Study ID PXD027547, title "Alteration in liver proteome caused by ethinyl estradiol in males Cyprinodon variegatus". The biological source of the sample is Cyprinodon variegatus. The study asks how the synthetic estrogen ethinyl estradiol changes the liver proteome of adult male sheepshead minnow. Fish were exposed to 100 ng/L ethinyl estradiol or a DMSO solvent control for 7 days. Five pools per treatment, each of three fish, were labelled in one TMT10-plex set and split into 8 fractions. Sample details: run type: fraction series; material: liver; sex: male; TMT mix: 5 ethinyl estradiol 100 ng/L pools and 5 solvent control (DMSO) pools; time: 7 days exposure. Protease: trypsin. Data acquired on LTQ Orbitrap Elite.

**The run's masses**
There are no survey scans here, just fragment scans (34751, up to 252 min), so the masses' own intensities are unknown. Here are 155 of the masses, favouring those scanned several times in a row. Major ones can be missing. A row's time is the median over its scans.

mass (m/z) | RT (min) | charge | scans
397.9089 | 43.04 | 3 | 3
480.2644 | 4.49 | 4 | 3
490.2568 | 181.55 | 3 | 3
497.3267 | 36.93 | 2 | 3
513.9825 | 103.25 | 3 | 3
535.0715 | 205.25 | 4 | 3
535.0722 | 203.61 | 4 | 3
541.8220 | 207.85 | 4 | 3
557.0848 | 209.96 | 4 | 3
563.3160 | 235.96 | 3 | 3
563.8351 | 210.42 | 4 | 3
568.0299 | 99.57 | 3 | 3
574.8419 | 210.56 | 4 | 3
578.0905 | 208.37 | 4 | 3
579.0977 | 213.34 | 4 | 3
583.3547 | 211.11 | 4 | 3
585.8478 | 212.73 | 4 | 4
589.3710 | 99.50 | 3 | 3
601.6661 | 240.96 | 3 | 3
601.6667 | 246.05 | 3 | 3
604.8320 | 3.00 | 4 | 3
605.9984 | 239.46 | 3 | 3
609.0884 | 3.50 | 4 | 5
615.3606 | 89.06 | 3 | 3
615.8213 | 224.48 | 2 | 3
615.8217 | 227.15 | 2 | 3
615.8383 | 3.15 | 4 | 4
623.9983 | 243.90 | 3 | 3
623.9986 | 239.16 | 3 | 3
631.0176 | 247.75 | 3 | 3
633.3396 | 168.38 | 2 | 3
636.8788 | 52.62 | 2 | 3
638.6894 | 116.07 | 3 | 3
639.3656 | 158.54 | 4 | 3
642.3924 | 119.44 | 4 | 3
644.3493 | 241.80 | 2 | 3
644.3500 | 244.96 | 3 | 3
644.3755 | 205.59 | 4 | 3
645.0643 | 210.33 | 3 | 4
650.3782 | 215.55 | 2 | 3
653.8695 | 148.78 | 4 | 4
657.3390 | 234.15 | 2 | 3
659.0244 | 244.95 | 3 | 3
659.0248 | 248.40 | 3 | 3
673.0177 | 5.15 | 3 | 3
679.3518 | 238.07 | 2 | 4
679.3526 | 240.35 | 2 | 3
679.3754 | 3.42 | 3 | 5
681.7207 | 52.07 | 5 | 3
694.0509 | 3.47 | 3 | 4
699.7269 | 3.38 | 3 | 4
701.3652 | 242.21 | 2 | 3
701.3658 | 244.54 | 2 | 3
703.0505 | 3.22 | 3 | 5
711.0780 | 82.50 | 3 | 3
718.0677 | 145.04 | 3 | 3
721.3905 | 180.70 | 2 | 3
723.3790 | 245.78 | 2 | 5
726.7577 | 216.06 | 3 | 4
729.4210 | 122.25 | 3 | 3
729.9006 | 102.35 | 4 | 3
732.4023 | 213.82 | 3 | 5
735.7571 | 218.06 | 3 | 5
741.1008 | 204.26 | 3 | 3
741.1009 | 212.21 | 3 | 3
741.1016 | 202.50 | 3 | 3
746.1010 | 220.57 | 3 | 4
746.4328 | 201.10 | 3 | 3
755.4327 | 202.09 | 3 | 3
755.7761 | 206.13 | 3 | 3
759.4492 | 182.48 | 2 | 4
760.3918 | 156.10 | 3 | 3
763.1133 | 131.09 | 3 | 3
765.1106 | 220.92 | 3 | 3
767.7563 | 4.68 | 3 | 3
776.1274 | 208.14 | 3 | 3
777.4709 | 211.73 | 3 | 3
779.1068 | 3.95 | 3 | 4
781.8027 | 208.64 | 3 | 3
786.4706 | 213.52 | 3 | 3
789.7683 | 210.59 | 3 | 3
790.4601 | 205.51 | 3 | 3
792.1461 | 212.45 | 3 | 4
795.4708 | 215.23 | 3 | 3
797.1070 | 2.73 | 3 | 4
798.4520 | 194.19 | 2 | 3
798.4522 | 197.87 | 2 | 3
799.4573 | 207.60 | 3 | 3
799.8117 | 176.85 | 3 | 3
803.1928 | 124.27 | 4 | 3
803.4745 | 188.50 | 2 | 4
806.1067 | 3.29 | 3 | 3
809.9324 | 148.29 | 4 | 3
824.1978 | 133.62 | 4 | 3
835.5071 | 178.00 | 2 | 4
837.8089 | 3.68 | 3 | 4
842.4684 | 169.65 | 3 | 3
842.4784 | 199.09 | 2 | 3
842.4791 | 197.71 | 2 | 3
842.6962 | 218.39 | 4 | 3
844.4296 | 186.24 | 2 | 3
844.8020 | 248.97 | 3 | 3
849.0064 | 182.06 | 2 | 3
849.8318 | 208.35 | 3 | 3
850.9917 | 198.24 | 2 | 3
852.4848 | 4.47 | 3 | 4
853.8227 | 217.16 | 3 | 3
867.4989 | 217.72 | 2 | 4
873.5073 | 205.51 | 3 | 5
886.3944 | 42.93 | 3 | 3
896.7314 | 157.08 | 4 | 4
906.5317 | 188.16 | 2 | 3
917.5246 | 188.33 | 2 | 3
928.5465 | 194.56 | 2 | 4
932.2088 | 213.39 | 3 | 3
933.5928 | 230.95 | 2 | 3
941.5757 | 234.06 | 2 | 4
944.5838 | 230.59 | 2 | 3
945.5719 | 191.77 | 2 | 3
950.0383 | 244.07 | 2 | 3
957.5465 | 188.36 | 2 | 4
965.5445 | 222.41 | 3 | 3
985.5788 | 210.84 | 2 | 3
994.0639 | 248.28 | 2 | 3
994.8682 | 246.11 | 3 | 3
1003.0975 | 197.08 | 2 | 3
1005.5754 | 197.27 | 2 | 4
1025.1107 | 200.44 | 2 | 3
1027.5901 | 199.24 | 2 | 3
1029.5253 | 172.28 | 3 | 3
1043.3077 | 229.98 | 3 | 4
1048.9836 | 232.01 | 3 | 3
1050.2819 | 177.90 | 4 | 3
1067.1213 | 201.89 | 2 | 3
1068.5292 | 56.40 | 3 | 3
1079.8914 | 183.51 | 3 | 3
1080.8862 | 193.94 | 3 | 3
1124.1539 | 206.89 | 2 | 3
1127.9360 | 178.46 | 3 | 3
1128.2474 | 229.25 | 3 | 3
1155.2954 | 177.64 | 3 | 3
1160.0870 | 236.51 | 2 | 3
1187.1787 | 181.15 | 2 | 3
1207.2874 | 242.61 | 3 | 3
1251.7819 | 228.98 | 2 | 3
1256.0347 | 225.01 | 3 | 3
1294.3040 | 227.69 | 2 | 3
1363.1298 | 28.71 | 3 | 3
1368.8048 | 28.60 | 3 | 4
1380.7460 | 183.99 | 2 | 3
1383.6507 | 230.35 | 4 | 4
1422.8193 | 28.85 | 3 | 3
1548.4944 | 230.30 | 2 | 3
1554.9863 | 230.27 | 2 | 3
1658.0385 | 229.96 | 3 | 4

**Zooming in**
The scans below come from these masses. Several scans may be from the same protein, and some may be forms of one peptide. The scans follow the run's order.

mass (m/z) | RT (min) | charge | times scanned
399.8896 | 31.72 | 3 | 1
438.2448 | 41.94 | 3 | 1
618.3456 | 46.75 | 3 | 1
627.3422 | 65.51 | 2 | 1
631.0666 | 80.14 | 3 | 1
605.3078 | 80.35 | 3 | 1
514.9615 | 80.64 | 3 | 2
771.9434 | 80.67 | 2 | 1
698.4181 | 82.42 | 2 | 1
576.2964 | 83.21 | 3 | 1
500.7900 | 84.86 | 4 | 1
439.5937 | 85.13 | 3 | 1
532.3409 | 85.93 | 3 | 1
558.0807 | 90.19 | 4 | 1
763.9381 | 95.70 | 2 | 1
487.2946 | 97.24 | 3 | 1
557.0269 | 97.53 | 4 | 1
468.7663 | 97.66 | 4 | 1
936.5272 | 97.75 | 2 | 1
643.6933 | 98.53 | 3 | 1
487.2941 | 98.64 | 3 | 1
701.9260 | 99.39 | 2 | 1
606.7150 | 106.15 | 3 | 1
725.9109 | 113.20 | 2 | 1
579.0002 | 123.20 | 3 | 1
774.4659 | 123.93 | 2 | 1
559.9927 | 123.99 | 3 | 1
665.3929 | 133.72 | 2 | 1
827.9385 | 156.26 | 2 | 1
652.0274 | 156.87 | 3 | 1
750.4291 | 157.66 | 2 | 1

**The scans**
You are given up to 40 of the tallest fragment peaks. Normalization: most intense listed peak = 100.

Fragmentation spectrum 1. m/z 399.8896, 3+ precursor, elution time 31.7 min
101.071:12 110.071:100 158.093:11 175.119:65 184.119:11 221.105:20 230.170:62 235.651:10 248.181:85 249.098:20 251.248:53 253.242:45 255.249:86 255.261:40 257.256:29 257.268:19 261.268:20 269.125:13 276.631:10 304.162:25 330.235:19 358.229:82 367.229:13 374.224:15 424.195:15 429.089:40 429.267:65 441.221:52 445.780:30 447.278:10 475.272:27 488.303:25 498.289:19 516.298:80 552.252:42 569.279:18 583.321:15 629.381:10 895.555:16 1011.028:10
Sequences that fit:
1. [TMT6plex]-QASLQHER, probability 0.99
From: Aspartate dehydrogenase domain-containing protein (A0A3Q2CI61)
Labelled peaks:
| m/z | ion |
|---|---|
| 175.119 | y(1) |
| 304.162 | y(2) |
| 441.221 | y(3) |
| 569.279 | y(4) |
| 358.229 | b(1) |
| 429.267 | b(2) |
| 516.298 | b(3) |
| 629.381 | b(4) |
| 158.093 | y(1)-NH3 |
| 424.195 | y(3)-NH3 |
| 552.252 | y(4)-NH3 |
| 276.631 | y(4)-NH3^2 |
| 498.289 | b(3)-H2O |
| 330.235 | a(1) |
| 488.303 | a(3) |
| 101.071 | imm(Q) |
| 110.071 | imm(H) |
| 230.170 | tag ion |

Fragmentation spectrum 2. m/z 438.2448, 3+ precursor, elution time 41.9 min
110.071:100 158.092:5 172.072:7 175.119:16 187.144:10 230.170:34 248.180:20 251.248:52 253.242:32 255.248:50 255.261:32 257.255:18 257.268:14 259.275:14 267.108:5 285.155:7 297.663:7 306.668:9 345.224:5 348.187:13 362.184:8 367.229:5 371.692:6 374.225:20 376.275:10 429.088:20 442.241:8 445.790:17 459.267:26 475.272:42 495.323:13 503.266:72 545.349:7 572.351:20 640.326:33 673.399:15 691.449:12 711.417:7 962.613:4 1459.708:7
Sequences that fit:
1. [TMT6plex]-GSEHTINGIR, probability 0.99
From: Carbonic anhydrase (A0A3Q2EHU9)
Labelled peaks:
| m/z | ion |
|---|---|
| 175.119 | y(1) |
| 345.224 | y(3) |
| 459.267 | y(4) |
| 572.351 | y(5) |
| 673.399 | y(6) |
| 374.225 | b(2) |
| 503.266 | b(3) |
| 640.326 | b(4) |
| 158.092 | y(1)-NH3 |
| 442.241 | y(4)-NH3 |
| 362.184 | b(5)-H2O^2 |
| 475.272 | a(3) |
| 172.072 | NG internal |
| 267.108 | EH internal |
| 285.155 | ING internal |
| 110.071 | imm(H) |
| 230.170 | tag ion |

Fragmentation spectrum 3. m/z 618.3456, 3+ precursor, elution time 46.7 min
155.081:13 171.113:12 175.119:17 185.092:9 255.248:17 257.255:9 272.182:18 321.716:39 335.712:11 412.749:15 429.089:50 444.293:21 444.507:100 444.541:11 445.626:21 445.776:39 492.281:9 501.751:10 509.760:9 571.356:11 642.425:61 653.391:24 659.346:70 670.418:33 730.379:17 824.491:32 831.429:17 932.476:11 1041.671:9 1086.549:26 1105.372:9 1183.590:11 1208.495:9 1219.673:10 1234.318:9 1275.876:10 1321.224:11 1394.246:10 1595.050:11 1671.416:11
Sequences that fit:
1. [TMT6plex]-RGGAVPGPTTAPSTAQR, probability 0.99
From: RNA binding motif protein 4.1 (A0A3Q2EG00)
Labelled peaks:
| m/z | ion |
|---|---|
| 175.119 | y(1) |
| 659.346 | y(6) |
| 730.379 | y(7) |
| 831.429 | y(8) |
| 932.476 | y(9) |
| 1086.549 | y(11) |
| 670.418 | b(5) |
| 335.712 | b(5)^2 |
| 824.491 | b(7) |
| 412.749 | b(7)^2 |
| 653.391 | b(5)-NH3 |
| 642.425 | a(5) |

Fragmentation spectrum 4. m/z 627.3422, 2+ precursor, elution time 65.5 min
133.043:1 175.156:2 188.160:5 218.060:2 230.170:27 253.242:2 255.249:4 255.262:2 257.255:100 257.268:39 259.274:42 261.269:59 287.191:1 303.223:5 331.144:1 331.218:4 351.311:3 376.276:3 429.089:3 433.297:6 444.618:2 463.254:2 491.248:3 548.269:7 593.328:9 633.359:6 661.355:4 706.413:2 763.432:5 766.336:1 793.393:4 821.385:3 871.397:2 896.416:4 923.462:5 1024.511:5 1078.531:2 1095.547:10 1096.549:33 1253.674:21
Sequences that fit:
1. [TMT6plex]-TC[Carbamidomethyl]GLC[Carbamidomethyl]GK[TMT6plex], probability 0.90
From: Vitellogenin 5 (A0A3Q2GA16)
Labelled peaks:
| m/z | ion |
|---|---|
| 376.276 | y(1) |
| 433.297 | y(2) |
| 593.328 | y(3) |
| 706.413 | y(4) |
| 763.432 | y(5) |
| 923.462 | y(6) |
| 331.218 | b(1) |
| 491.248 | b(2) |
| 548.269 | b(3) |
| 661.355 | b(4) |
| 821.385 | b(5) |
| 303.223 | a(1) |
| 463.254 | a(2) |
| 633.359 | a(4) |
| 793.393 | a(5) |
| 1253.674 | precursor |
| 133.043 | imm(C(cam)) |
| 230.170 | tag ion |

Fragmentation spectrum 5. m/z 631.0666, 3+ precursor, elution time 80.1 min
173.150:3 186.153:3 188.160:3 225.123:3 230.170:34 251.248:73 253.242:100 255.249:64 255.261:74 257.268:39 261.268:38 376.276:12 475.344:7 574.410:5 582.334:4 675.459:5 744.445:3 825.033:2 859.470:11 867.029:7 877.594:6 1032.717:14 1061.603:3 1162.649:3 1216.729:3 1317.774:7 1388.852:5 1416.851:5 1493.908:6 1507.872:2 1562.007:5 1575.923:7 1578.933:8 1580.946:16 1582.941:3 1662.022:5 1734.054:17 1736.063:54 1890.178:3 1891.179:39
Sequences that fit:
1. [Acetyl]-SLSGK[TMT6plex]DK[TMT6plex]TVVK[TMT6plex], probability 0.90
From: Hemoglobin subunit alpha-A (A0A3Q2D3G2) (or a close relative)
Labelled peaks:
| m/z | ion |
|---|---|
| 376.276 | y(1) |
| 475.344 | y(2) |
| 574.410 | y(3) |
| 675.459 | y(4) |
| 1032.717 | y(5) |
| 1562.007 | y(8) |
| 825.033 | y(9)^2 |
| 744.445 | b(5) |
| 859.470 | b(6) |
| 1216.729 | b(7) |
| 1317.774 | b(8) |
| 1416.851 | b(9) |
| 225.123 | b(2)-H2O |
| 1388.852 | a(9) |
| 1891.179 | precursor |
| 230.170 | tag ion |

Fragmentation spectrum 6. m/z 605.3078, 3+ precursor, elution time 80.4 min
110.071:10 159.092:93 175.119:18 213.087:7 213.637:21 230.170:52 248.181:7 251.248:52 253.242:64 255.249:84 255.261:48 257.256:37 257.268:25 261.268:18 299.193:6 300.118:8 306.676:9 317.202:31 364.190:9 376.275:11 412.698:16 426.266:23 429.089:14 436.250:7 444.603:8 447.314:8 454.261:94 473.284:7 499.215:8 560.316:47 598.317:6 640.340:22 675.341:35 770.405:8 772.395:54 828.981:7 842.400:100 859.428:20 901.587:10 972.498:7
Sequences that fit:
1. [TMT6plex]-SHWSDLSPDSAQVR, probability 0.99
From: Hemoglobin subunit alpha-A (A0A3Q2D3G2) (or a close relative)
Labelled peaks:
| m/z | ion |
|---|---|
| 175.119 | y(1) |
| 473.284 | y(4) |
| 560.316 | y(5) |
| 675.341 | y(6) |
| 772.395 | y(7) |
| 859.428 | y(8) |
| 317.202 | b(1) |
| 454.261 | b(2) |
| 640.340 | b(3) |
| 364.190 | b(4)^2 |
| 842.400 | b(5) |
| 436.250 | b(2)-H2O |
| 412.698 | b(5)-H2O^2 |
| 426.266 | a(2) |
| 213.087 | PD internal |
| 300.118 | SPD internal |
| 499.215 | PDSAQ internal |
| 110.071 | imm(H) |
| 159.092 | imm(W) |
| 230.170 | tag ion |

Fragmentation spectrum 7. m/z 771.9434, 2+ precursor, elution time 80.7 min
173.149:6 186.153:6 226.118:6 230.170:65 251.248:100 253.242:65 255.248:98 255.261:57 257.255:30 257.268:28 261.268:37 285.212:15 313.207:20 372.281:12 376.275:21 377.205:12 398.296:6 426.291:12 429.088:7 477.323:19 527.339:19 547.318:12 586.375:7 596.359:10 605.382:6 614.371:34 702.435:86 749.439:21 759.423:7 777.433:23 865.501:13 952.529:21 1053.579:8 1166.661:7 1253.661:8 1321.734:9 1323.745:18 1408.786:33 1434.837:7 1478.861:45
Sequences that fit:
1. [TMT6plex]-M[Oxidation]LTSYPQTK[TMT6plex], probability 0.90
From: Hemoglobin subunit alpha-A (A0A3Q2D3G2) (or a close relative)
Labelled peaks:
| m/z | ion |
|---|---|
| 376.275 | y(1) |
| 477.323 | y(2) |
| 605.382 | y(3) |
| 702.435 | y(4) |
| 865.501 | y(5) |
| 952.529 | y(6) |
| 1053.579 | y(7) |
| 1166.661 | y(8) |
| 377.205 | b(1) |
| 426.291 | b(2)-CH4SO |
| 527.339 | b(3)-CH4SO |
| 614.371 | b(4)-CH4SO |
| 777.433 | b(5)-CH4SO |
| 230.170 | tag ion |

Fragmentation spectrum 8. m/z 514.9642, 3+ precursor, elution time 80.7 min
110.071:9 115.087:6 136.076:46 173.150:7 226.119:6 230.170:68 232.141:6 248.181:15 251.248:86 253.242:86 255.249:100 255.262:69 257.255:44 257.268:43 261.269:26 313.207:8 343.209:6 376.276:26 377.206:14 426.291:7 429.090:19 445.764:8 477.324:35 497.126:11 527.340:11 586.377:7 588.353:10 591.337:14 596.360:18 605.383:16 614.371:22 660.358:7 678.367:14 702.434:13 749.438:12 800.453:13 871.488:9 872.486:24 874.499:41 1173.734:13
Same neutral mass as scan 7, in a different charge state and at about the same time. Recurring here: scan 7's b(1), y(1), y(2), y(3) and y(4).
Sequences that fit:
1. [TMT6plex]-M[Oxidation]LTSYPQTK[TMT6plex], probability 0.90
From: Hemoglobin subunit alpha-A (A0A3Q2D3G2) (or a close relative)
Labelled peaks:
| m/z | ion |
|---|---|
| 376.276 | y(1) |
| 477.324 | y(2) |
| 605.383 | y(3) |
| 702.434 | y(4) |
| 377.206 | b(1) |
| 591.337 | b(3) |
| 678.367 | b(4) |
| 588.353 | y(3)-NH3 |
| 343.209 | y(4)-NH3^2 |
| 426.291 | b(2)-CH4SO |
| 527.340 | b(3)-CH4SO |
| 614.371 | b(4)-CH4SO |
| 660.358 | b(4)-H2O |
| 136.076 | imm(Y) |
| 230.170 | tag ion |

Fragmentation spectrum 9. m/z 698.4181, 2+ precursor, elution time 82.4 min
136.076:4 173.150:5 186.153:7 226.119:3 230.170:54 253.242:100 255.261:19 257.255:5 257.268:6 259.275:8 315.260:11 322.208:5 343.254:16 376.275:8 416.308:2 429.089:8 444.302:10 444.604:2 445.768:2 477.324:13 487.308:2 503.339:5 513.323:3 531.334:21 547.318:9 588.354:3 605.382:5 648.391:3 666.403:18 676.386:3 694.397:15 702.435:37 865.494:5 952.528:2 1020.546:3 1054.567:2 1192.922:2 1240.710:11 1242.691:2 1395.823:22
Compared with scan 8, the neutral mass is about 147.05 Da lighter. Recurring here: scan 8's y(1), y(2), y(3) and y(4).
Sequences that fit:
1. [TMT6plex]-LTSYPQTK[TMT6plex], probability 0.99
From: Hemoglobin subunit alpha-A (A0A3Q2D3G2) (or a close relative)
Labelled peaks:
| m/z | ion |
|---|---|
| 376.275 | y(1) |
| 477.324 | y(2) |
| 605.382 | y(3) |
| 702.435 | y(4) |
| 865.494 | y(5) |
| 952.528 | y(6) |
| 343.254 | b(1) |
| 444.302 | b(2) |
| 531.334 | b(3) |
| 694.397 | b(4) |
| 1020.546 | b(7) |
| 588.354 | y(3)-NH3 |
| 513.323 | b(3)-H2O |
| 676.386 | b(4)-H2O |
| 315.260 | a(1) |
| 416.308 | a(2) |
| 503.339 | a(3) |
| 666.403 | a(4) |
| 1395.823 | precursor |
| 136.076 | imm(Y) |
| 230.170 | tag ion |

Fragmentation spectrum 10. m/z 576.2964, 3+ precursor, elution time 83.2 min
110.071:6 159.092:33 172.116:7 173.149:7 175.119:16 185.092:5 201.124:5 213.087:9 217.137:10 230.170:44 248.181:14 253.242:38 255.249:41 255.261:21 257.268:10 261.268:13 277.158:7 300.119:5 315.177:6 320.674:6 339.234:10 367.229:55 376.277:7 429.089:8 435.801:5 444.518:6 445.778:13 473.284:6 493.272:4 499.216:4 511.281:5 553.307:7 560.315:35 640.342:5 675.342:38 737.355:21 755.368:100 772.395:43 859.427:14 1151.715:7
Against scan 6, the neutral mass is about 87.03 Da lighter. The peaks in common include scan 6's y(1), y(4), y(5), y(6), y(7) and y(8). Shifted by that mass, divided by the ion's charge: that scan's b(2) to 367.229 (b(1) here), b(3) to 553.307 (b(2) here), b(4)^2 to 320.674 (b(3)^2 here), b(5) to 755.368 (b(4) here).
Sequences that fit:
1. [TMT6plex]-HWSDLSPDSAQVR, probability 0.99
From: Hemoglobin subunit alpha-A (A0A3Q2D3G2) (or a close relative)
Labelled peaks:
| m/z | ion |
|---|---|
| 175.119 | y(1) |
| 473.284 | y(4) |
| 560.315 | y(5) |
| 675.342 | y(6) |
| 772.395 | y(7) |
| 859.427 | y(8) |
| 367.229 | b(1) |
| 553.307 | b(2) |
| 277.158 | b(2)^2 |
| 640.342 | b(3) |
| 320.674 | b(3)^2 |
| 755.368 | b(4) |
| 737.355 | b(4)-H2O |
| 339.234 | a(1) |
| 185.092 | SP internal |
| 201.124 | LS internal |
| 213.087 | PD internal |
| 300.119 | SPD internal |
| 499.216 | PDSAQ internal |
| 110.071 | imm(H) |
| 159.092 | imm(W) |
| 230.170 | tag ion |

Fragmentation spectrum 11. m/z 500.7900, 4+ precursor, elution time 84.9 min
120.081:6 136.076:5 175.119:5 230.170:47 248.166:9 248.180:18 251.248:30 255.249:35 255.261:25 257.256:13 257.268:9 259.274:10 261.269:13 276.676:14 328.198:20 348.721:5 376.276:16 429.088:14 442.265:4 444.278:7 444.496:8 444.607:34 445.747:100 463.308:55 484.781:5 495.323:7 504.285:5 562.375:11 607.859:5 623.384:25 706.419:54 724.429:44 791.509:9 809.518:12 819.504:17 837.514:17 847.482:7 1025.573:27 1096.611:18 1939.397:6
Sequences that fit:
1. K[TMT6plex]HGATIMGAVGDAVSK[TMT6plex], probability 0.99
From: Hemoglobin subunit alpha-A (A0A3Q2D3G2) (or a close relative)
Labelled peaks:
| m/z | ion |
|---|---|
| 376.276 | y(1) |
| 463.308 | y(2) |
| 562.375 | y(3) |
| 495.323 | b(2) |
| 248.166 | b(2)^2 |
| 276.676 | b(3)^2 |
| 623.384 | b(4) |
| 724.429 | b(5) |
| 837.514 | b(6) |
| 484.781 | b(7)^2 |
| 1025.573 | b(8) |
| 1096.611 | b(9) |
| 706.419 | b(5)-H2O |
| 819.504 | b(6)-H2O |
| 504.285 | b(8)-H2O^2 |
| 809.518 | a(6) |
| 230.170 | tag ion |

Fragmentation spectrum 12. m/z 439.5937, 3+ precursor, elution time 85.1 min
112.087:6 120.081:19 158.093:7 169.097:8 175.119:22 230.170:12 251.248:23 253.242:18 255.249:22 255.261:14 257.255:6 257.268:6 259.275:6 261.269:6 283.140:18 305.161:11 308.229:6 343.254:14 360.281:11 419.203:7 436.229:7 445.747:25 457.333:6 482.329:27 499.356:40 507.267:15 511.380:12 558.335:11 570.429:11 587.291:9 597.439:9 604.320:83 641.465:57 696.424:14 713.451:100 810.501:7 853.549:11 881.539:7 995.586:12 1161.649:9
Sequences that fit:
1. [TMT6plex]-LRVDPANFR, probability 0.99
From: Hemoglobin subunit alpha-A (A0A3Q2D3G2) (or a close relative)
Labelled peaks:
| m/z | ion |
|---|---|
| 175.119 | y(1) |
| 436.229 | y(3) |
| 507.267 | y(4) |
| 604.320 | y(5) |
| 343.254 | b(1) |
| 499.356 | b(2) |
| 713.451 | b(4) |
| 810.501 | b(5) |
| 881.539 | b(6) |
| 995.586 | b(7) |
| 158.093 | y(1)-NH3 |
| 305.161 | y(2)-NH3 |
| 419.203 | y(3)-NH3 |
| 587.291 | y(5)-NH3 |
| 482.329 | b(2)-NH3 |
| 696.424 | b(4)-NH3 |
| 570.429 | a(3) |
| 853.549 | a(6) |
| 169.097 | PA internal |
| 283.140 | PAN internal |
| 112.087 | imm(R-NH3) |
| 120.081 | imm(F) |
| 230.170 | tag ion |

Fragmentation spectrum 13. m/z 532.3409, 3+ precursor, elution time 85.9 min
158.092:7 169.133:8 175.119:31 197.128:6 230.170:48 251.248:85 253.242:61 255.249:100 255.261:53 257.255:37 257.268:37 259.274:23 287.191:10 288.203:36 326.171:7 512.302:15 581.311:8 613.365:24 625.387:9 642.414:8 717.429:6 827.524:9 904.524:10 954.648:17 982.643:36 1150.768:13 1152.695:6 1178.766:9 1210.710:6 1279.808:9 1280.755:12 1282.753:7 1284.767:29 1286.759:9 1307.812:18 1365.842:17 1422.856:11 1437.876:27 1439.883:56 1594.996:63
Sequences that fit:
1. [TMT6plex]-GPQLK[TMT6plex]PVELR, probability 0.99
From: Paraoxonase (A0A3Q2CMZ6)
Labelled peaks:
| m/z | ion |
|---|---|
| 175.119 | y(1) |
| 288.203 | y(2) |
| 613.365 | y(5) |
| 287.191 | b(1) |
| 512.302 | b(3) |
| 625.387 | b(4) |
| 982.643 | b(5) |
| 1178.766 | b(7) |
| 1307.812 | b(8) |
| 158.092 | y(1)-NH3 |
| 954.648 | a(5) |
| 1150.768 | a(7) |
| 1279.808 | a(8) |
| 1594.996 | precursor |
| 230.170 | tag ion |

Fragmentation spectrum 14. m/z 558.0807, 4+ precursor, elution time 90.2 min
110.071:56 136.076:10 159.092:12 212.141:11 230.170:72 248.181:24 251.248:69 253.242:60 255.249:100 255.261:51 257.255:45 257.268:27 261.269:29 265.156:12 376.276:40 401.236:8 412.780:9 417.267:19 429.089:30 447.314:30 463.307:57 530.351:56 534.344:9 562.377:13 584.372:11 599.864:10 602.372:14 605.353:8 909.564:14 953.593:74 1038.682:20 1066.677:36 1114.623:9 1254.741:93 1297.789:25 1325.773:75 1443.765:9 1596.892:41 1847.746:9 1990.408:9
Relative to scan 11, the neutral mass is about 229.16 Da heavier. Recurring here: that scan's y(1), y(2) and y(3). Shifted by that mass: scan 11's b(5) to 953.593, b(6) to 1066.677, b(8) to 1254.741, b(9) to 1325.773.
Sequences that fit:
1. [TMT6plex]-K[TMT6plex]HGATIMGAVGDAVSK[TMT6plex], probability 0.99
From: Hemoglobin subunit alpha-A (A0A3Q2D3G2) (or a close relative)
Labelled peaks:
| m/z | ion |
|---|---|
| 376.276 | y(1) |
| 463.307 | y(2) |
| 562.377 | y(3) |
| 953.593 | b(5) |
| 1066.677 | b(6) |
| 1254.741 | b(8) |
| 1325.773 | b(9) |
| 1596.892 | b(12) |
| 1038.682 | a(6) |
| 1297.789 | a(9) |
| 110.071 | imm(H) |
| 230.170 | tag ion |

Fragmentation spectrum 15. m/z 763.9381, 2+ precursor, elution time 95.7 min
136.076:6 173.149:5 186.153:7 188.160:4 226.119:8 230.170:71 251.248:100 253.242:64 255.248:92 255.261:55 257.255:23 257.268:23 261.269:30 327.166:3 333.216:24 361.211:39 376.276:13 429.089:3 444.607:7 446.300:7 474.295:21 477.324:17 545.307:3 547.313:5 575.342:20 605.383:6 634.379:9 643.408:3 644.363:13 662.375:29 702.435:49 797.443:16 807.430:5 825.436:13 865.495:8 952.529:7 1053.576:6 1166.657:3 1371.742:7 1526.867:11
Against scan 8, the neutral mass is about 16.01 Da lighter. Recurring here: scan 8's y(1), y(2), y(3) and y(4).
Sequences that fit:
1. [TMT6plex]-MLTSYPQTK[TMT6plex], probability 0.99
From: Hemoglobin subunit alpha-A (A0A3Q2D3G2) (or a close relative)
Labelled peaks:
| m/z | ion |
|---|---|
| 376.276 | y(1) |
| 477.324 | y(2) |
| 605.383 | y(3) |
| 702.435 | y(4) |
| 865.495 | y(5) |
| 952.529 | y(6) |
| 1053.576 | y(7) |
| 1166.657 | y(8) |
| 361.211 | b(1) |
| 474.295 | b(2) |
| 575.342 | b(3) |
| 662.375 | b(4) |
| 825.436 | b(5) |
| 644.363 | b(4)-H2O |
| 807.430 | b(5)-H2O |
| 333.216 | a(1) |
| 446.300 | a(2) |
| 634.379 | a(4) |
| 797.443 | a(5) |
| 1526.867 | precursor |
| 327.166 | PQT internal |
| 136.076 | imm(Y) |
| 230.170 | tag ion |

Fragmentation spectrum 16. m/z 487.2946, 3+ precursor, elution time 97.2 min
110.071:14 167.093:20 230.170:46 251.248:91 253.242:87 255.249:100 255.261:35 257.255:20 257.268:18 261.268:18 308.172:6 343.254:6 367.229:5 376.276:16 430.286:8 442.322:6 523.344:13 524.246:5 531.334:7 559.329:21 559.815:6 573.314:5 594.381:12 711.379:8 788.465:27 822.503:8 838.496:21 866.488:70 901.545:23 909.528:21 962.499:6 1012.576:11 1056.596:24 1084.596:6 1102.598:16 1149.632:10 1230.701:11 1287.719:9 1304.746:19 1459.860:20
Sequences that fit:
1. [TMT6plex]-LSELH[Carbamidomethyl]AFK[TMT6plex], probability 0.90
From: Hemoglobin subunit alpha-A (A0A3Q2D3G2) (or a close relative)
Labelled peaks:
| m/z | ion |
|---|---|
| 376.276 | y(1) |
| 523.344 | y(2) |
| 594.381 | y(3) |
| 788.465 | y(4) |
| 901.545 | y(5) |
| 343.254 | b(1) |
| 430.286 | b(2) |
| 559.329 | b(3) |
| 866.488 | b(5) |
| 1084.596 | b(7) |
| 1012.576 | y(6)-H2O |
| 531.334 | a(3) |
| 838.496 | a(5) |
| 1459.860 | precursor |
| 524.246 | SELH[Carbamidomethyl] internal |
| 110.071 | imm(H) |
| 230.170 | tag ion |

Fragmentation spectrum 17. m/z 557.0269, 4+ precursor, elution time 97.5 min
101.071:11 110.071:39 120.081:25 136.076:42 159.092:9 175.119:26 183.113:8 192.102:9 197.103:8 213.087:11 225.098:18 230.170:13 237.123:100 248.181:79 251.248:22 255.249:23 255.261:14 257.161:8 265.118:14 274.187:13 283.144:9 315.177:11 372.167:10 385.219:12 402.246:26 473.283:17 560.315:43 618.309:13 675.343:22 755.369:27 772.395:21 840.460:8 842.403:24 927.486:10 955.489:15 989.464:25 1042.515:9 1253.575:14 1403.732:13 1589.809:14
Against scan 6, this peptide measures about 411.18 Da heavier. The peaks in common include scan 6's y(1), y(4), y(5), y(6) and y(7). Moved by the same mass: scan 6's b(5) to 1253.575 (b(8) here).
Sequences that fit:
1. [TMT6plex]-TYFSHWSDLSPDSAQVR, probability 0.99
From: Hemoglobin subunit alpha-A (A0A3Q2D3G2) (or a close relative)
Labelled peaks:
| m/z | ion |
|---|---|
| 175.119 | y(1) |
| 274.187 | y(2) |
| 402.246 | y(3) |
| 473.283 | y(4) |
| 560.315 | y(5) |
| 675.343 | y(6) |
| 772.395 | y(7) |
| 1253.575 | b(8) |
| 257.161 | y(2)-NH3 |
| 385.219 | y(3)-NH3 |
| 755.369 | y(7)-NH3 |
| 842.403 | y(8)-NH3 |
| 955.489 | y(9)-NH3 |
| 197.103 | SH-CO internal |
| 213.087 | PD internal |
| 225.098 | SH internal |
| 372.167 | FSH internal |
| 101.071 | imm(Q) |
| 110.071 | imm(H) |
| 120.081 | imm(F) |
| 136.076 | imm(Y) |
| 159.092 | imm(W) |
| 230.170 | tag ion |

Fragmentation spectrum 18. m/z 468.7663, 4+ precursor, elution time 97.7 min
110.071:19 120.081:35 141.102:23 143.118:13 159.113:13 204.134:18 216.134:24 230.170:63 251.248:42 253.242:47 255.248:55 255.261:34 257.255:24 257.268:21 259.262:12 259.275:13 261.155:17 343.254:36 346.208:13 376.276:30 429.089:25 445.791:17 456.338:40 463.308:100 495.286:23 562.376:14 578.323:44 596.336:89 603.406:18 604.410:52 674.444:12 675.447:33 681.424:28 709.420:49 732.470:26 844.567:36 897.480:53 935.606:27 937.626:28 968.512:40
Against scan 11, the neutral mass is about 128.09 Da lighter. Shared peaks include that scan's y(1), y(2) and y(3). Moved by the same mass: scan 11's b(4) to 495.286 (b(3) here), b(5) to 596.336 (b(4) here), b(6) to 709.420 (b(5) here), b(8) to 897.480 (b(7) here), b(9) to 968.512 (b(8) here).
Sequences that fit:
1. [TMT6plex]-HGATIMGAVGDAVSK[TMT6plex], probability 0.99
From: Hemoglobin subunit alpha-A (A0A3Q2D3G2) (or a close relative)
Labelled peaks:
| m/z | ion |
|---|---|
| 376.276 | y(1) |
| 463.308 | y(2) |
| 562.376 | y(3) |
| 495.286 | b(3) |
| 596.336 | b(4) |
| 709.420 | b(5) |
| 897.480 | b(7) |
| 968.512 | b(8) |
| 578.323 | b(4)-H2O |
| 346.208 | b(5)-H2O^2 |
| 681.424 | a(5) |
| 110.071 | imm(H) |
| 230.170 | tag ion |

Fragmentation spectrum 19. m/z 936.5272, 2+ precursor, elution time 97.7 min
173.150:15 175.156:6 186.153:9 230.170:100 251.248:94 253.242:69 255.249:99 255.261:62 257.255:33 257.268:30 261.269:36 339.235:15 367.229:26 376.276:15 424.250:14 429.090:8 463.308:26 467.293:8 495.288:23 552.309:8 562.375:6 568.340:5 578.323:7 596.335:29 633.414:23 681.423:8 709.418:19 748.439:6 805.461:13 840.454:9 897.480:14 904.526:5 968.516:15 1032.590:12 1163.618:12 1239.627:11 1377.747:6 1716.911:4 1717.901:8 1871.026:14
Same neutral mass as scan 18, in a different charge state and at about the same time. Recurring here: scan 18's b(3), b(4), b(5), b(7), b(8), y(1), y(2) and y(3).
Sequences that fit:
1. [TMT6plex]-HGATIMGAVGDAVSK[TMT6plex], probability 0.99
From: Hemoglobin subunit alpha-A (A0A3Q2D3G2) (or a close relative)
Labelled peaks:
| m/z | ion |
|---|---|
| 376.276 | y(1) |
| 463.308 | y(2) |
| 562.375 | y(3) |
| 633.414 | y(4) |
| 748.439 | y(5) |
| 805.461 | y(6) |
| 904.526 | y(7) |
| 1032.590 | y(9) |
| 1163.618 | y(10) |
| 1377.747 | y(12) |
| 367.229 | b(1) |
| 424.250 | b(2) |
| 495.288 | b(3) |
| 596.335 | b(4) |
| 709.418 | b(5) |
| 840.454 | b(6) |
| 897.480 | b(7) |
| 968.516 | b(8) |
| 1239.627 | b(11) |
| 578.323 | b(4)-H2O |
| 339.235 | a(1) |
| 467.293 | a(3) |
| 568.340 | a(4) |
| 681.423 | a(5) |
| 230.170 | tag ion |

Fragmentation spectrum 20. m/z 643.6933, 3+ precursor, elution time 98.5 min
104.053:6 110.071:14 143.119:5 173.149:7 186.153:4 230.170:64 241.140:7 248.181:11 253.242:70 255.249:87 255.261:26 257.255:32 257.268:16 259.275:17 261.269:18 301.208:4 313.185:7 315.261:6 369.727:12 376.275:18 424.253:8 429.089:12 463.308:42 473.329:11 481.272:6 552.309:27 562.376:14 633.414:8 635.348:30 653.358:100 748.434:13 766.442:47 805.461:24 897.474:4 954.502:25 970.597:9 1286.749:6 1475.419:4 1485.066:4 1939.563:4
Relative to scan 19, this peptide measures about 57.02 Da heavier. The peaks in common include scan 19's y(1), y(2), y(3), y(4), y(5) and y(6). Shifted by that mass: scan 19's b(1) to 424.253, b(2) to 481.272, b(3) to 552.309, b(4) to 653.358, b(5) to 766.442.
Sequences that fit:
1. [TMT6plex]-H[Carbamidomethyl]GATIMGAVGDAVSK[TMT6plex], probability 0.90
From: Hemoglobin subunit alpha-A (A0A3Q2D3G2) (or a close relative)
Labelled peaks:
| m/z | ion |
|---|---|
| 376.275 | y(1) |
| 463.308 | y(2) |
| 562.376 | y(3) |
| 633.414 | y(4) |
| 748.434 | y(5) |
| 805.461 | y(6) |
| 424.253 | b(1) |
| 481.272 | b(2) |
| 241.140 | b(2)^2 |
| 552.309 | b(3) |
| 653.358 | b(4) |
| 766.442 | b(5) |
| 897.474 | b(6) |
| 954.502 | b(7) |
| 635.348 | b(4)-H2O |
| 104.053 | imm(M) |
| 110.071 | imm(H) |
| 230.170 | tag ion |

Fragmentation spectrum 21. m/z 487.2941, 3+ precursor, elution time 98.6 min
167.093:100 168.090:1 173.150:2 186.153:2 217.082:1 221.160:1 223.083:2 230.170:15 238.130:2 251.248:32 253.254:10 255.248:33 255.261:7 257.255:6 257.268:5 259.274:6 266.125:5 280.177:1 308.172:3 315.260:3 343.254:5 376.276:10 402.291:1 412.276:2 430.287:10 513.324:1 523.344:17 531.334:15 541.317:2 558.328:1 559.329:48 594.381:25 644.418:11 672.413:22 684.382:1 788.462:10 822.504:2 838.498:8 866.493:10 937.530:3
Same precursor as scan 16. Shared peaks include that scan's b(1), b(2), b(3), b(5), y(1), y(2), y(3) and y(4).
Sequences that fit:
1. [TMT6plex]-LSELH[Carbamidomethyl]AFK[TMT6plex], probability 0.90
From: Hemoglobin subunit alpha-A (A0A3Q2D3G2) (or a close relative)
Labelled peaks:
| m/z | ion |
|---|---|
| 376.276 | y(1) |
| 523.344 | y(2) |
| 594.381 | y(3) |
| 788.462 | y(4) |
| 343.254 | b(1) |
| 430.287 | b(2) |
| 559.329 | b(3) |
| 672.413 | b(4) |
| 866.493 | b(5) |
| 937.530 | b(6) |
| 412.276 | b(2)-H2O |
| 541.317 | b(3)-H2O |
| 315.260 | a(1) |
| 402.291 | a(2) |
| 531.334 | a(3) |
| 644.418 | a(4) |
| 838.498 | a(5) |
| 217.082 | SE internal |
| 238.130 | H[Carbamidomethyl]A-CO internal |
| 266.125 | H[Carbamidomethyl]A internal |
| 280.177 | LH[Carbamidomethyl]-CO internal |
| 308.172 | LH[Carbamidomethyl] internal |
| 230.170 | tag ion |

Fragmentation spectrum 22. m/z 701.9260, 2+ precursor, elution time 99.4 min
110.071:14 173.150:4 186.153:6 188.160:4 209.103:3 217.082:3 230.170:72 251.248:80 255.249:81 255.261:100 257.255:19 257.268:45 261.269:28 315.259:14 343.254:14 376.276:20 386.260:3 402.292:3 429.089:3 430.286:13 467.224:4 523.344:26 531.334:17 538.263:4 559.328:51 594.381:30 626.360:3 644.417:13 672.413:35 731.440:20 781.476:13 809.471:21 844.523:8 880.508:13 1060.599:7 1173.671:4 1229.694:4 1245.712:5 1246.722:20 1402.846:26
Relative to scan 21, the neutral mass is about 57.02 Da lighter. The peaks in common include scan 21's b(1), b(2), b(3), b(4), y(1), y(2) and y(3). Moved by the same mass: scan 21's b(5) to 809.471, b(6) to 880.508, y(4) to 731.440.
Sequences that fit:
1. [TMT6plex]-LSELHAFK[TMT6plex], probability 0.99
From: Hemoglobin subunit alpha-A (A0A3Q2D3G2) (or a close relative)
Labelled peaks:
| m/z | ion |
|---|---|
| 376.276 | y(1) |
| 523.344 | y(2) |
| 594.381 | y(3) |
| 731.440 | y(4) |
| 844.523 | y(5) |
| 1060.599 | y(7) |
| 343.254 | b(1) |
| 430.286 | b(2) |
| 559.328 | b(3) |
| 672.413 | b(4) |
| 809.471 | b(5) |
| 880.508 | b(6) |
| 315.259 | a(1) |
| 402.292 | a(2) |
| 531.334 | a(3) |
| 644.417 | a(4) |
| 781.476 | a(5) |
| 1402.846 | precursor |
| 467.224 | SELH internal |
| 110.071 | imm(H) |
| 230.170 | tag ion |

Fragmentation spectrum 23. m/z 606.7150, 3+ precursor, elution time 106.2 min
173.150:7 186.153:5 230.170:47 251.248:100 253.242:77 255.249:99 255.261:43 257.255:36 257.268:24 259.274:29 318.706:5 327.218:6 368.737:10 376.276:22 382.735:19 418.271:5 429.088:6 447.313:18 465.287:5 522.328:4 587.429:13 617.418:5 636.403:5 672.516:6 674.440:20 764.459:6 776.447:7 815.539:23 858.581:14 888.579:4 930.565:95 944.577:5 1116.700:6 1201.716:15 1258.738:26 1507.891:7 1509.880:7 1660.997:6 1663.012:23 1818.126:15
Sequences that fit:
1. [TMT6plex]-K[TMT6plex]IDDLTGGLAK[TMT6plex], probability 0.99
From: Hemoglobin subunit alpha-A (A0A3Q2D3G2) (or a close relative)
Labelled peaks:
| m/z | ion |
|---|---|
| 376.276 | y(1) |
| 447.313 | y(2) |
| 617.418 | y(4) |
| 674.440 | y(5) |
| 888.579 | y(7) |
| 587.429 | b(1) |
| 815.539 | b(3) |
| 930.565 | b(4) |
| 522.328 | b(5)^2 |
| 1201.716 | b(7) |
| 1258.738 | b(8) |
| 672.516 | a(2) |
| 1818.126 | precursor |
| 230.170 | tag ion |

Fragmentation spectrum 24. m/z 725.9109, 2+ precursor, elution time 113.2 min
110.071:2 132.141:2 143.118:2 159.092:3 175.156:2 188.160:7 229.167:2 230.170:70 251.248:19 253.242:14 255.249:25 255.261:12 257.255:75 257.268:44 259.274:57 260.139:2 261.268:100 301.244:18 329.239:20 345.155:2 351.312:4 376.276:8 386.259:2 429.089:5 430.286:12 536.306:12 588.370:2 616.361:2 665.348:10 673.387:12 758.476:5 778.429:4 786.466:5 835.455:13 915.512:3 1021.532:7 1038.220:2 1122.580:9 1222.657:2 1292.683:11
Sequences that fit:
1. [TMT6plex]-VTWGIEC[Carbamidomethyl]K[TMT6plex], probability 0.99
From: Vitellogenin 5 (A0A3Q2GA16)
Labelled peaks:
| m/z | ion |
|---|---|
| 376.276 | y(1) |
| 536.306 | y(2) |
| 665.348 | y(3) |
| 778.429 | y(4) |
| 835.455 | y(5) |
| 1021.532 | y(6) |
| 1122.580 | y(7) |
| 329.239 | b(1) |
| 430.286 | b(2) |
| 616.361 | b(3) |
| 673.387 | b(4) |
| 786.466 | b(5) |
| 915.512 | b(6) |
| 301.244 | a(1) |
| 588.370 | a(3) |
| 758.476 | a(5) |
| 345.155 | TWG internal |
| 159.092 | imm(W) |
| 230.170 | tag ion |

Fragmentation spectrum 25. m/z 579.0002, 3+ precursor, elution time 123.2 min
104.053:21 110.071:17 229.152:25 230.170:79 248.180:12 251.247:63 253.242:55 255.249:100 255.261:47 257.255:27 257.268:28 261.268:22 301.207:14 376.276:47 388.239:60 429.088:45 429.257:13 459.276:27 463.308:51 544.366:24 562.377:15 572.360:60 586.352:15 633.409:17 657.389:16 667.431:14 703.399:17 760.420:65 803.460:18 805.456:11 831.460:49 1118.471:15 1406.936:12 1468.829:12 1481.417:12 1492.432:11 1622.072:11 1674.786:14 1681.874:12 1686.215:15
Against scan 18, the neutral mass is about 137.06 Da lighter. Recurring here: scan 18's y(1), y(2) and y(3). Moved by the same mass: that scan's b(4) to 459.276 (b(3) here), b(5) to 572.360 (b(4) here), b(7) to 760.420 (b(6) here), b(8) to 831.460 (b(7) here).
Sequences that fit:
1. [TMT6plex]-GATIMGAVGDAVSK[TMT6plex], probability 0.98
From: Hemoglobin subunit alpha-A (A0A3Q2D3G2) (or a close relative)
Labelled peaks:
| m/z | ion |
|---|---|
| 376.276 | y(1) |
| 463.308 | y(2) |
| 562.377 | y(3) |
| 633.409 | y(4) |
| 805.456 | y(6) |
| 459.276 | b(3) |
| 572.360 | b(4) |
| 703.399 | b(5) |
| 760.420 | b(6) |
| 831.460 | b(7) |
| 544.366 | y(3)-H2O |
| 803.460 | a(7) |
| 104.053 | imm(M) |
| 230.170 | tag ion |

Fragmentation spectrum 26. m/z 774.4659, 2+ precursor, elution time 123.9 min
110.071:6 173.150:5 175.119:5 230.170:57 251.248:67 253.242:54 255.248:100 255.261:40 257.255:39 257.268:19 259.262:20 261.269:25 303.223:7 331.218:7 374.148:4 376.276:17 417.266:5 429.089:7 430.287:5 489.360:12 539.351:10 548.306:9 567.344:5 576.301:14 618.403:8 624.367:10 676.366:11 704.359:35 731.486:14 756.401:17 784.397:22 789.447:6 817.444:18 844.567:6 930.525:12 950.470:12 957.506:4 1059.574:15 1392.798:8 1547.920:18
Sequences that fit:
1. [TMT6plex]-TNMQILEIK[TMT6plex], probability 0.99
From: Annexin (A0A3Q2CCN7)
Labelled peaks:
| m/z | ion |
|---|---|
| 376.276 | y(1) |
| 489.360 | y(2) |
| 618.403 | y(3) |
| 731.486 | y(4) |
| 844.567 | y(5) |
| 331.218 | b(1) |
| 576.301 | b(3) |
| 704.359 | b(4) |
| 817.444 | b(5) |
| 930.525 | b(6) |
| 1059.574 | b(7) |
| 303.223 | a(1) |
| 417.266 | a(2) |
| 548.306 | a(3) |
| 676.366 | a(4) |
| 789.447 | a(5) |
| 1547.920 | precursor |
| 374.148 | NMQ internal |
| 230.170 | tag ion |

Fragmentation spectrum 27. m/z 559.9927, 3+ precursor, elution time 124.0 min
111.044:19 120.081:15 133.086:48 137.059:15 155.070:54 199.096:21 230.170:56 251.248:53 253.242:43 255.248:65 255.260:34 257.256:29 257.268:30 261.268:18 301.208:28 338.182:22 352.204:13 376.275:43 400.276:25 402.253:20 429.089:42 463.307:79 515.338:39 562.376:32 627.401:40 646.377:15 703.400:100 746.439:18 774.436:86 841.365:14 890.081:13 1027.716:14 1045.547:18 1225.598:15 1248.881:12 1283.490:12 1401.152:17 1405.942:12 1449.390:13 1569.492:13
Compared with scan 25, the neutral mass is about 57.02 Da lighter. The peaks in common include scan 25's y(1), y(2) and y(3). Shifted by that mass: that scan's b(3) to 402.253 (b(2) here), b(4) to 515.338 (b(3) here), b(5) to 646.377 (b(4) here), b(6) to 703.400 (b(5) here), b(7) to 774.436 (b(6) here).
Sequences that fit:
1. [TMT6plex]-ATIMGAVGDAVSK[TMT6plex], probability 0.99
From: Hemoglobin subunit alpha-A (A0A3Q2D3G2) (or a close relative)
Labelled peaks:
| m/z | ion |
|---|---|
| 376.275 | y(1) |
| 463.307 | y(2) |
| 562.376 | y(3) |
| 301.208 | b(1) |
| 402.253 | b(2) |
| 515.338 | b(3) |
| 646.377 | b(4) |
| 703.400 | b(5) |
| 774.436 | b(6) |
| 1045.547 | b(9) |
| 746.439 | a(6) |
| 230.170 | tag ion |

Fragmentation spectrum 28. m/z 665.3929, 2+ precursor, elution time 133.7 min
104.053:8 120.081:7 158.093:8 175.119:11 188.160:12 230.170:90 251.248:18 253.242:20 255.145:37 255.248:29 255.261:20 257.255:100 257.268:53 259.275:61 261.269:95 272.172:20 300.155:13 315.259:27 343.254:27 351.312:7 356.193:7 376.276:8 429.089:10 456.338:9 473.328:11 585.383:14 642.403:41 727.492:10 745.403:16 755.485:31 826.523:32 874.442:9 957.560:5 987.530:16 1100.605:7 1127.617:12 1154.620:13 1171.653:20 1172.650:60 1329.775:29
Sequences that fit:
1. [TMT6plex]-LLEGLAMTPR, probability 0.99
From: Vitellogenin 5 (A0A3Q2GA16)
Labelled peaks:
| m/z | ion |
|---|---|
| 175.119 | y(1) |
| 272.172 | y(2) |
| 745.403 | y(7) |
| 874.442 | y(8) |
| 987.530 | y(9) |
| 343.254 | b(1) |
| 456.338 | b(2) |
| 585.383 | b(3) |
| 642.403 | b(4) |
| 755.485 | b(5) |
| 826.523 | b(6) |
| 957.560 | b(7) |
| 158.093 | y(1)-NH3 |
| 255.145 | y(2)-NH3 |
| 356.193 | y(3)-NH3 |
| 315.259 | a(1) |
| 727.492 | a(5) |
| 1329.775 | precursor |
| 300.155 | LEG internal |
| 104.053 | imm(M) |
| 230.170 | tag ion |

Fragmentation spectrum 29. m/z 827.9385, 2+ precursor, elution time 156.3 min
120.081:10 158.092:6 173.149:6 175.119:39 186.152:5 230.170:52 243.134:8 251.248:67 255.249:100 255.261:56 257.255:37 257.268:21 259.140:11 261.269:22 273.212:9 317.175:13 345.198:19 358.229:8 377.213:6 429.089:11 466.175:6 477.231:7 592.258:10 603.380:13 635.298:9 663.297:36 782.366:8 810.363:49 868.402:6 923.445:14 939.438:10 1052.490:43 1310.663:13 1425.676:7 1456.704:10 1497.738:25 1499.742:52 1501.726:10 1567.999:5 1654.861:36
Sequences that fit:
1. [TMT6plex]-DC[Carbamidomethyl]SAFIEILTTR, probability 0.99
From: Annexin (A0A3Q2CCN7)
Labelled peaks:
| m/z | ion |
|---|---|
| 175.119 | y(1) |
| 377.213 | y(3) |
| 603.380 | y(5) |
| 1310.663 | y(11) |
| 345.198 | b(1) |
| 592.258 | b(3) |
| 663.297 | b(4) |
| 810.363 | b(5) |
| 923.445 | b(6) |
| 1052.490 | b(7) |
| 158.092 | y(1)-NH3 |
| 259.140 | y(2)-NH3 |
| 477.231 | a(2) |
| 635.298 | a(4) |
| 782.366 | a(5) |
| 1654.861 | precursor |
| 466.175 | C[Carbamidomethyl]SAF internal |
| 120.081 | imm(F) |
| 230.170 | tag ion |

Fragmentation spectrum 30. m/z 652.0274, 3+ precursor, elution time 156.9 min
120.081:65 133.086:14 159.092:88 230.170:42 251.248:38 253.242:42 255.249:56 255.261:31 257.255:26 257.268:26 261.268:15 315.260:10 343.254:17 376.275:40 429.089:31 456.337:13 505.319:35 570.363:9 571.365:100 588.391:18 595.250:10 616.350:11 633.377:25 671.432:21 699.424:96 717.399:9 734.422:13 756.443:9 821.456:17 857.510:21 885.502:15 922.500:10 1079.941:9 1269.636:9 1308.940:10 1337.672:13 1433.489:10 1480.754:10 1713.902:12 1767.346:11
Sequences that fit:
1. [TMT6plex]-LLDQWFTSTQEK[TMT6plex], probability 0.99
From: Jagunal homolog 1b (A0A3Q2EHP9)
Labelled peaks:
| m/z | ion |
|---|---|
| 376.275 | y(1) |
| 505.319 | y(2) |
| 633.377 | y(3) |
| 734.422 | y(4) |
| 821.456 | y(5) |
| 922.500 | y(6) |
| 343.254 | b(1) |
| 456.337 | b(2) |
| 571.365 | b(3) |
| 699.424 | b(4) |
| 885.502 | b(5) |
| 616.350 | y(3)-NH3 |
| 717.399 | y(4)-NH3 |
| 315.260 | a(1) |
| 671.432 | a(4) |
| 857.510 | a(5) |
| 120.081 | imm(F) |
| 159.092 | imm(W) |
| 230.170 | tag ion |

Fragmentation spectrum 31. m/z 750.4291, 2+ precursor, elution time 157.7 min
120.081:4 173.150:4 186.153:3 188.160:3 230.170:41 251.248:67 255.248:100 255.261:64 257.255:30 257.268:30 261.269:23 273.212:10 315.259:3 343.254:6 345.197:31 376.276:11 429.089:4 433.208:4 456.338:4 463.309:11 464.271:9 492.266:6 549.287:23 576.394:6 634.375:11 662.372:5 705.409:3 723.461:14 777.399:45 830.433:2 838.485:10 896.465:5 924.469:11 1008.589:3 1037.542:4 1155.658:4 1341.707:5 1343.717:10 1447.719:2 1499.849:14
Sequences that fit:
1. [TMT6plex]-DFGIDFLSK[TMT6plex], probability 0.99
From: Aspartate dehydrogenase domain-containing protein (A0A3Q2CI61)
Labelled peaks:
| m/z | ion |
|---|---|
| 376.276 | y(1) |
| 463.309 | y(2) |
| 576.394 | y(3) |
| 723.461 | y(4) |
| 838.485 | y(5) |
| 1008.589 | y(7) |
| 1155.658 | y(8) |
| 345.197 | b(1) |
| 492.266 | b(2) |
| 549.287 | b(3) |
| 662.372 | b(4) |
| 777.399 | b(5) |
| 924.469 | b(6) |
| 1037.542 | b(7) |
| 464.271 | a(2) |
| 634.375 | a(4) |
| 1499.849 | precursor |
| 433.208 | FGID internal |
| 120.081 | imm(F) |
| 230.170 | tag ion |

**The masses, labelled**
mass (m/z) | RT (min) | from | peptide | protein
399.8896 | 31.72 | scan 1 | [TMT6plex]-QASLQHER | Aspartate dehydrogenase domain-containing protein (A0A3Q2CI61)
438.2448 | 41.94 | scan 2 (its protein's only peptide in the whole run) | [TMT6plex]-GSEHTINGIR | Carbonic anhydrase (A0A3Q2EHU9) (rests on one peptide)
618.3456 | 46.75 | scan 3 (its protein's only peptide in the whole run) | [TMT6plex]-RGGAVPGPTTAPSTAQR | RNA binding motif protein 4.1 (A0A3Q2EG00) (rests on one peptide)
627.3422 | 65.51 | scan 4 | [TMT6plex]-TC[Carbamidomethyl]GLC[Carbamidomethyl]GK[TMT6plex] | Vitellogenin 5 (A0A3Q2GA16)
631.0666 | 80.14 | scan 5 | [Acetyl]-SLSGK[TMT6plex]DK[TMT6plex]TVVK[TMT6plex] | Hemoglobin subunit alpha-A (A0A3Q2D3G2) (or a close relative)
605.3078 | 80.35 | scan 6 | [TMT6plex]-SHWSDLSPDSAQVR | Hemoglobin subunit alpha-A (A0A3Q2D3G2) (or a close relative)
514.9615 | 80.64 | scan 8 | [TMT6plex]-M[Oxidation]LTSYPQTK[TMT6plex] | Hemoglobin subunit alpha-A (A0A3Q2D3G2) (or a close relative)
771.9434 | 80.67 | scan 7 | [TMT6plex]-M[Oxidation]LTSYPQTK[TMT6plex] | Hemoglobin subunit alpha-A (A0A3Q2D3G2) (or a close relative)
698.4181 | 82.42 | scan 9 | [TMT6plex]-LTSYPQTK[TMT6plex] | Hemoglobin subunit alpha-A (A0A3Q2D3G2) (or a close relative)
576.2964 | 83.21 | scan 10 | [TMT6plex]-HWSDLSPDSAQVR | Hemoglobin subunit alpha-A (A0A3Q2D3G2) (or a close relative)
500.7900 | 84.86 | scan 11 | K[TMT6plex]HGATIMGAVGDAVSK[TMT6plex] | Hemoglobin subunit alpha-A (A0A3Q2D3G2) (or a close relative)
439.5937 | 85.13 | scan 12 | [TMT6plex]-LRVDPANFR | Hemoglobin subunit alpha-A (A0A3Q2D3G2) (or a close relative)
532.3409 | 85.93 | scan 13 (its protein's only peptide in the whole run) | [TMT6plex]-GPQLK[TMT6plex]PVELR | Paraoxonase (A0A3Q2CMZ6) (rests on one peptide)
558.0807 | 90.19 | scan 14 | [TMT6plex]-K[TMT6plex]HGATIMGAVGDAVSK[TMT6plex] | Hemoglobin subunit alpha-A (A0A3Q2D3G2) (or a close relative)
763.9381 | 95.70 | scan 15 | [TMT6plex]-MLTSYPQTK[TMT6plex] | Hemoglobin subunit alpha-A (A0A3Q2D3G2) (or a close relative)
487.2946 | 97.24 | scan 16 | [TMT6plex]-LSELH[Carbamidomethyl]AFK[TMT6plex] | Hemoglobin subunit alpha-A (A0A3Q2D3G2) (or a close relative)
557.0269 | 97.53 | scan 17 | [TMT6plex]-TYFSHWSDLSPDSAQVR | Hemoglobin subunit alpha-A (A0A3Q2D3G2) (or a close relative)
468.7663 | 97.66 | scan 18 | [TMT6plex]-HGATIMGAVGDAVSK[TMT6plex] | Hemoglobin subunit alpha-A (A0A3Q2D3G2) (or a close relative)
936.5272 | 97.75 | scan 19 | [TMT6plex]-HGATIMGAVGDAVSK[TMT6plex] | Hemoglobin subunit alpha-A (A0A3Q2D3G2) (or a close relative)
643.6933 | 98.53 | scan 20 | [TMT6plex]-H[Carbamidomethyl]GATIMGAVGDAVSK[TMT6plex] | Hemoglobin subunit alpha-A (A0A3Q2D3G2) (or a close relative)
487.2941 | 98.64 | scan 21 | [TMT6plex]-LSELH[Carbamidomethyl]AFK[TMT6plex] | Hemoglobin subunit alpha-A (A0A3Q2D3G2) (or a close relative)
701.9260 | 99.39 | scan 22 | [TMT6plex]-LSELHAFK[TMT6plex] | Hemoglobin subunit alpha-A (A0A3Q2D3G2) (or a close relative)
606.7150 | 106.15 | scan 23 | [TMT6plex]-K[TMT6plex]IDDLTGGLAK[TMT6plex] | Hemoglobin subunit alpha-A (A0A3Q2D3G2) (or a close relative)
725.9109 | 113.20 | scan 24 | [TMT6plex]-VTWGIEC[Carbamidomethyl]K[TMT6plex] | Vitellogenin 5 (A0A3Q2GA16)
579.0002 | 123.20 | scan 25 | [TMT6plex]-GATIMGAVGDAVSK[TMT6plex] | Hemoglobin subunit alpha-A (A0A3Q2D3G2) (or a close relative)
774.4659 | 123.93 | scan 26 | [TMT6plex]-TNMQILEIK[TMT6plex] | Annexin (A0A3Q2CCN7)
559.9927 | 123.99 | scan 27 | [TMT6plex]-ATIMGAVGDAVSK[TMT6plex] | Hemoglobin subunit alpha-A (A0A3Q2D3G2) (or a close relative)
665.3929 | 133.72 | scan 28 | [TMT6plex]-LLEGLAMTPR | Vitellogenin 5 (A0A3Q2GA16)
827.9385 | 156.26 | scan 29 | [TMT6plex]-DC[Carbamidomethyl]SAFIEILTTR | Annexin (A0A3Q2CCN7)
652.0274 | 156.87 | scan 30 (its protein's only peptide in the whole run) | [TMT6plex]-LLDQWFTSTQEK[TMT6plex] | Jagunal homolog 1b (A0A3Q2EHP9) (rests on one peptide)
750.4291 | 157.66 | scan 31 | [TMT6plex]-DFGIDFLSK[TMT6plex] | Aspartate dehydrogenase domain-containing protein (A0A3Q2CI61)

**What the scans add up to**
- Scans 1 and 31: 2 peptides of Aspartate dehydrogenase domain-containing protein (A0A3Q2CI61). These scans cover residues 83-91 and 113-120 of its 278 residues.
- Scans 4, 24 and 28: 3 peptides of Vitellogenin 5 (A0A3Q2GA16). These scans cover residues 409-418, 1222-1229 and 1490-1496 of its 1625 residues.
- Scans 5, 6, 7, 8, 9, 10, 11, 12, 14, 15, 16, 17, 18, 19, 20, 21, 22, 23, 25 and 27: 13 peptides of Hemoglobin subunit alpha-A (A0A3Q2D3G2). These scans cover residues 2-12 and 33-101 of its 143 residues.
- Scans 26 and 29: 2 peptides of Annexin (A0A3Q2CCN7). These scans cover residues 137-145 and 207-218 of its 337 residues.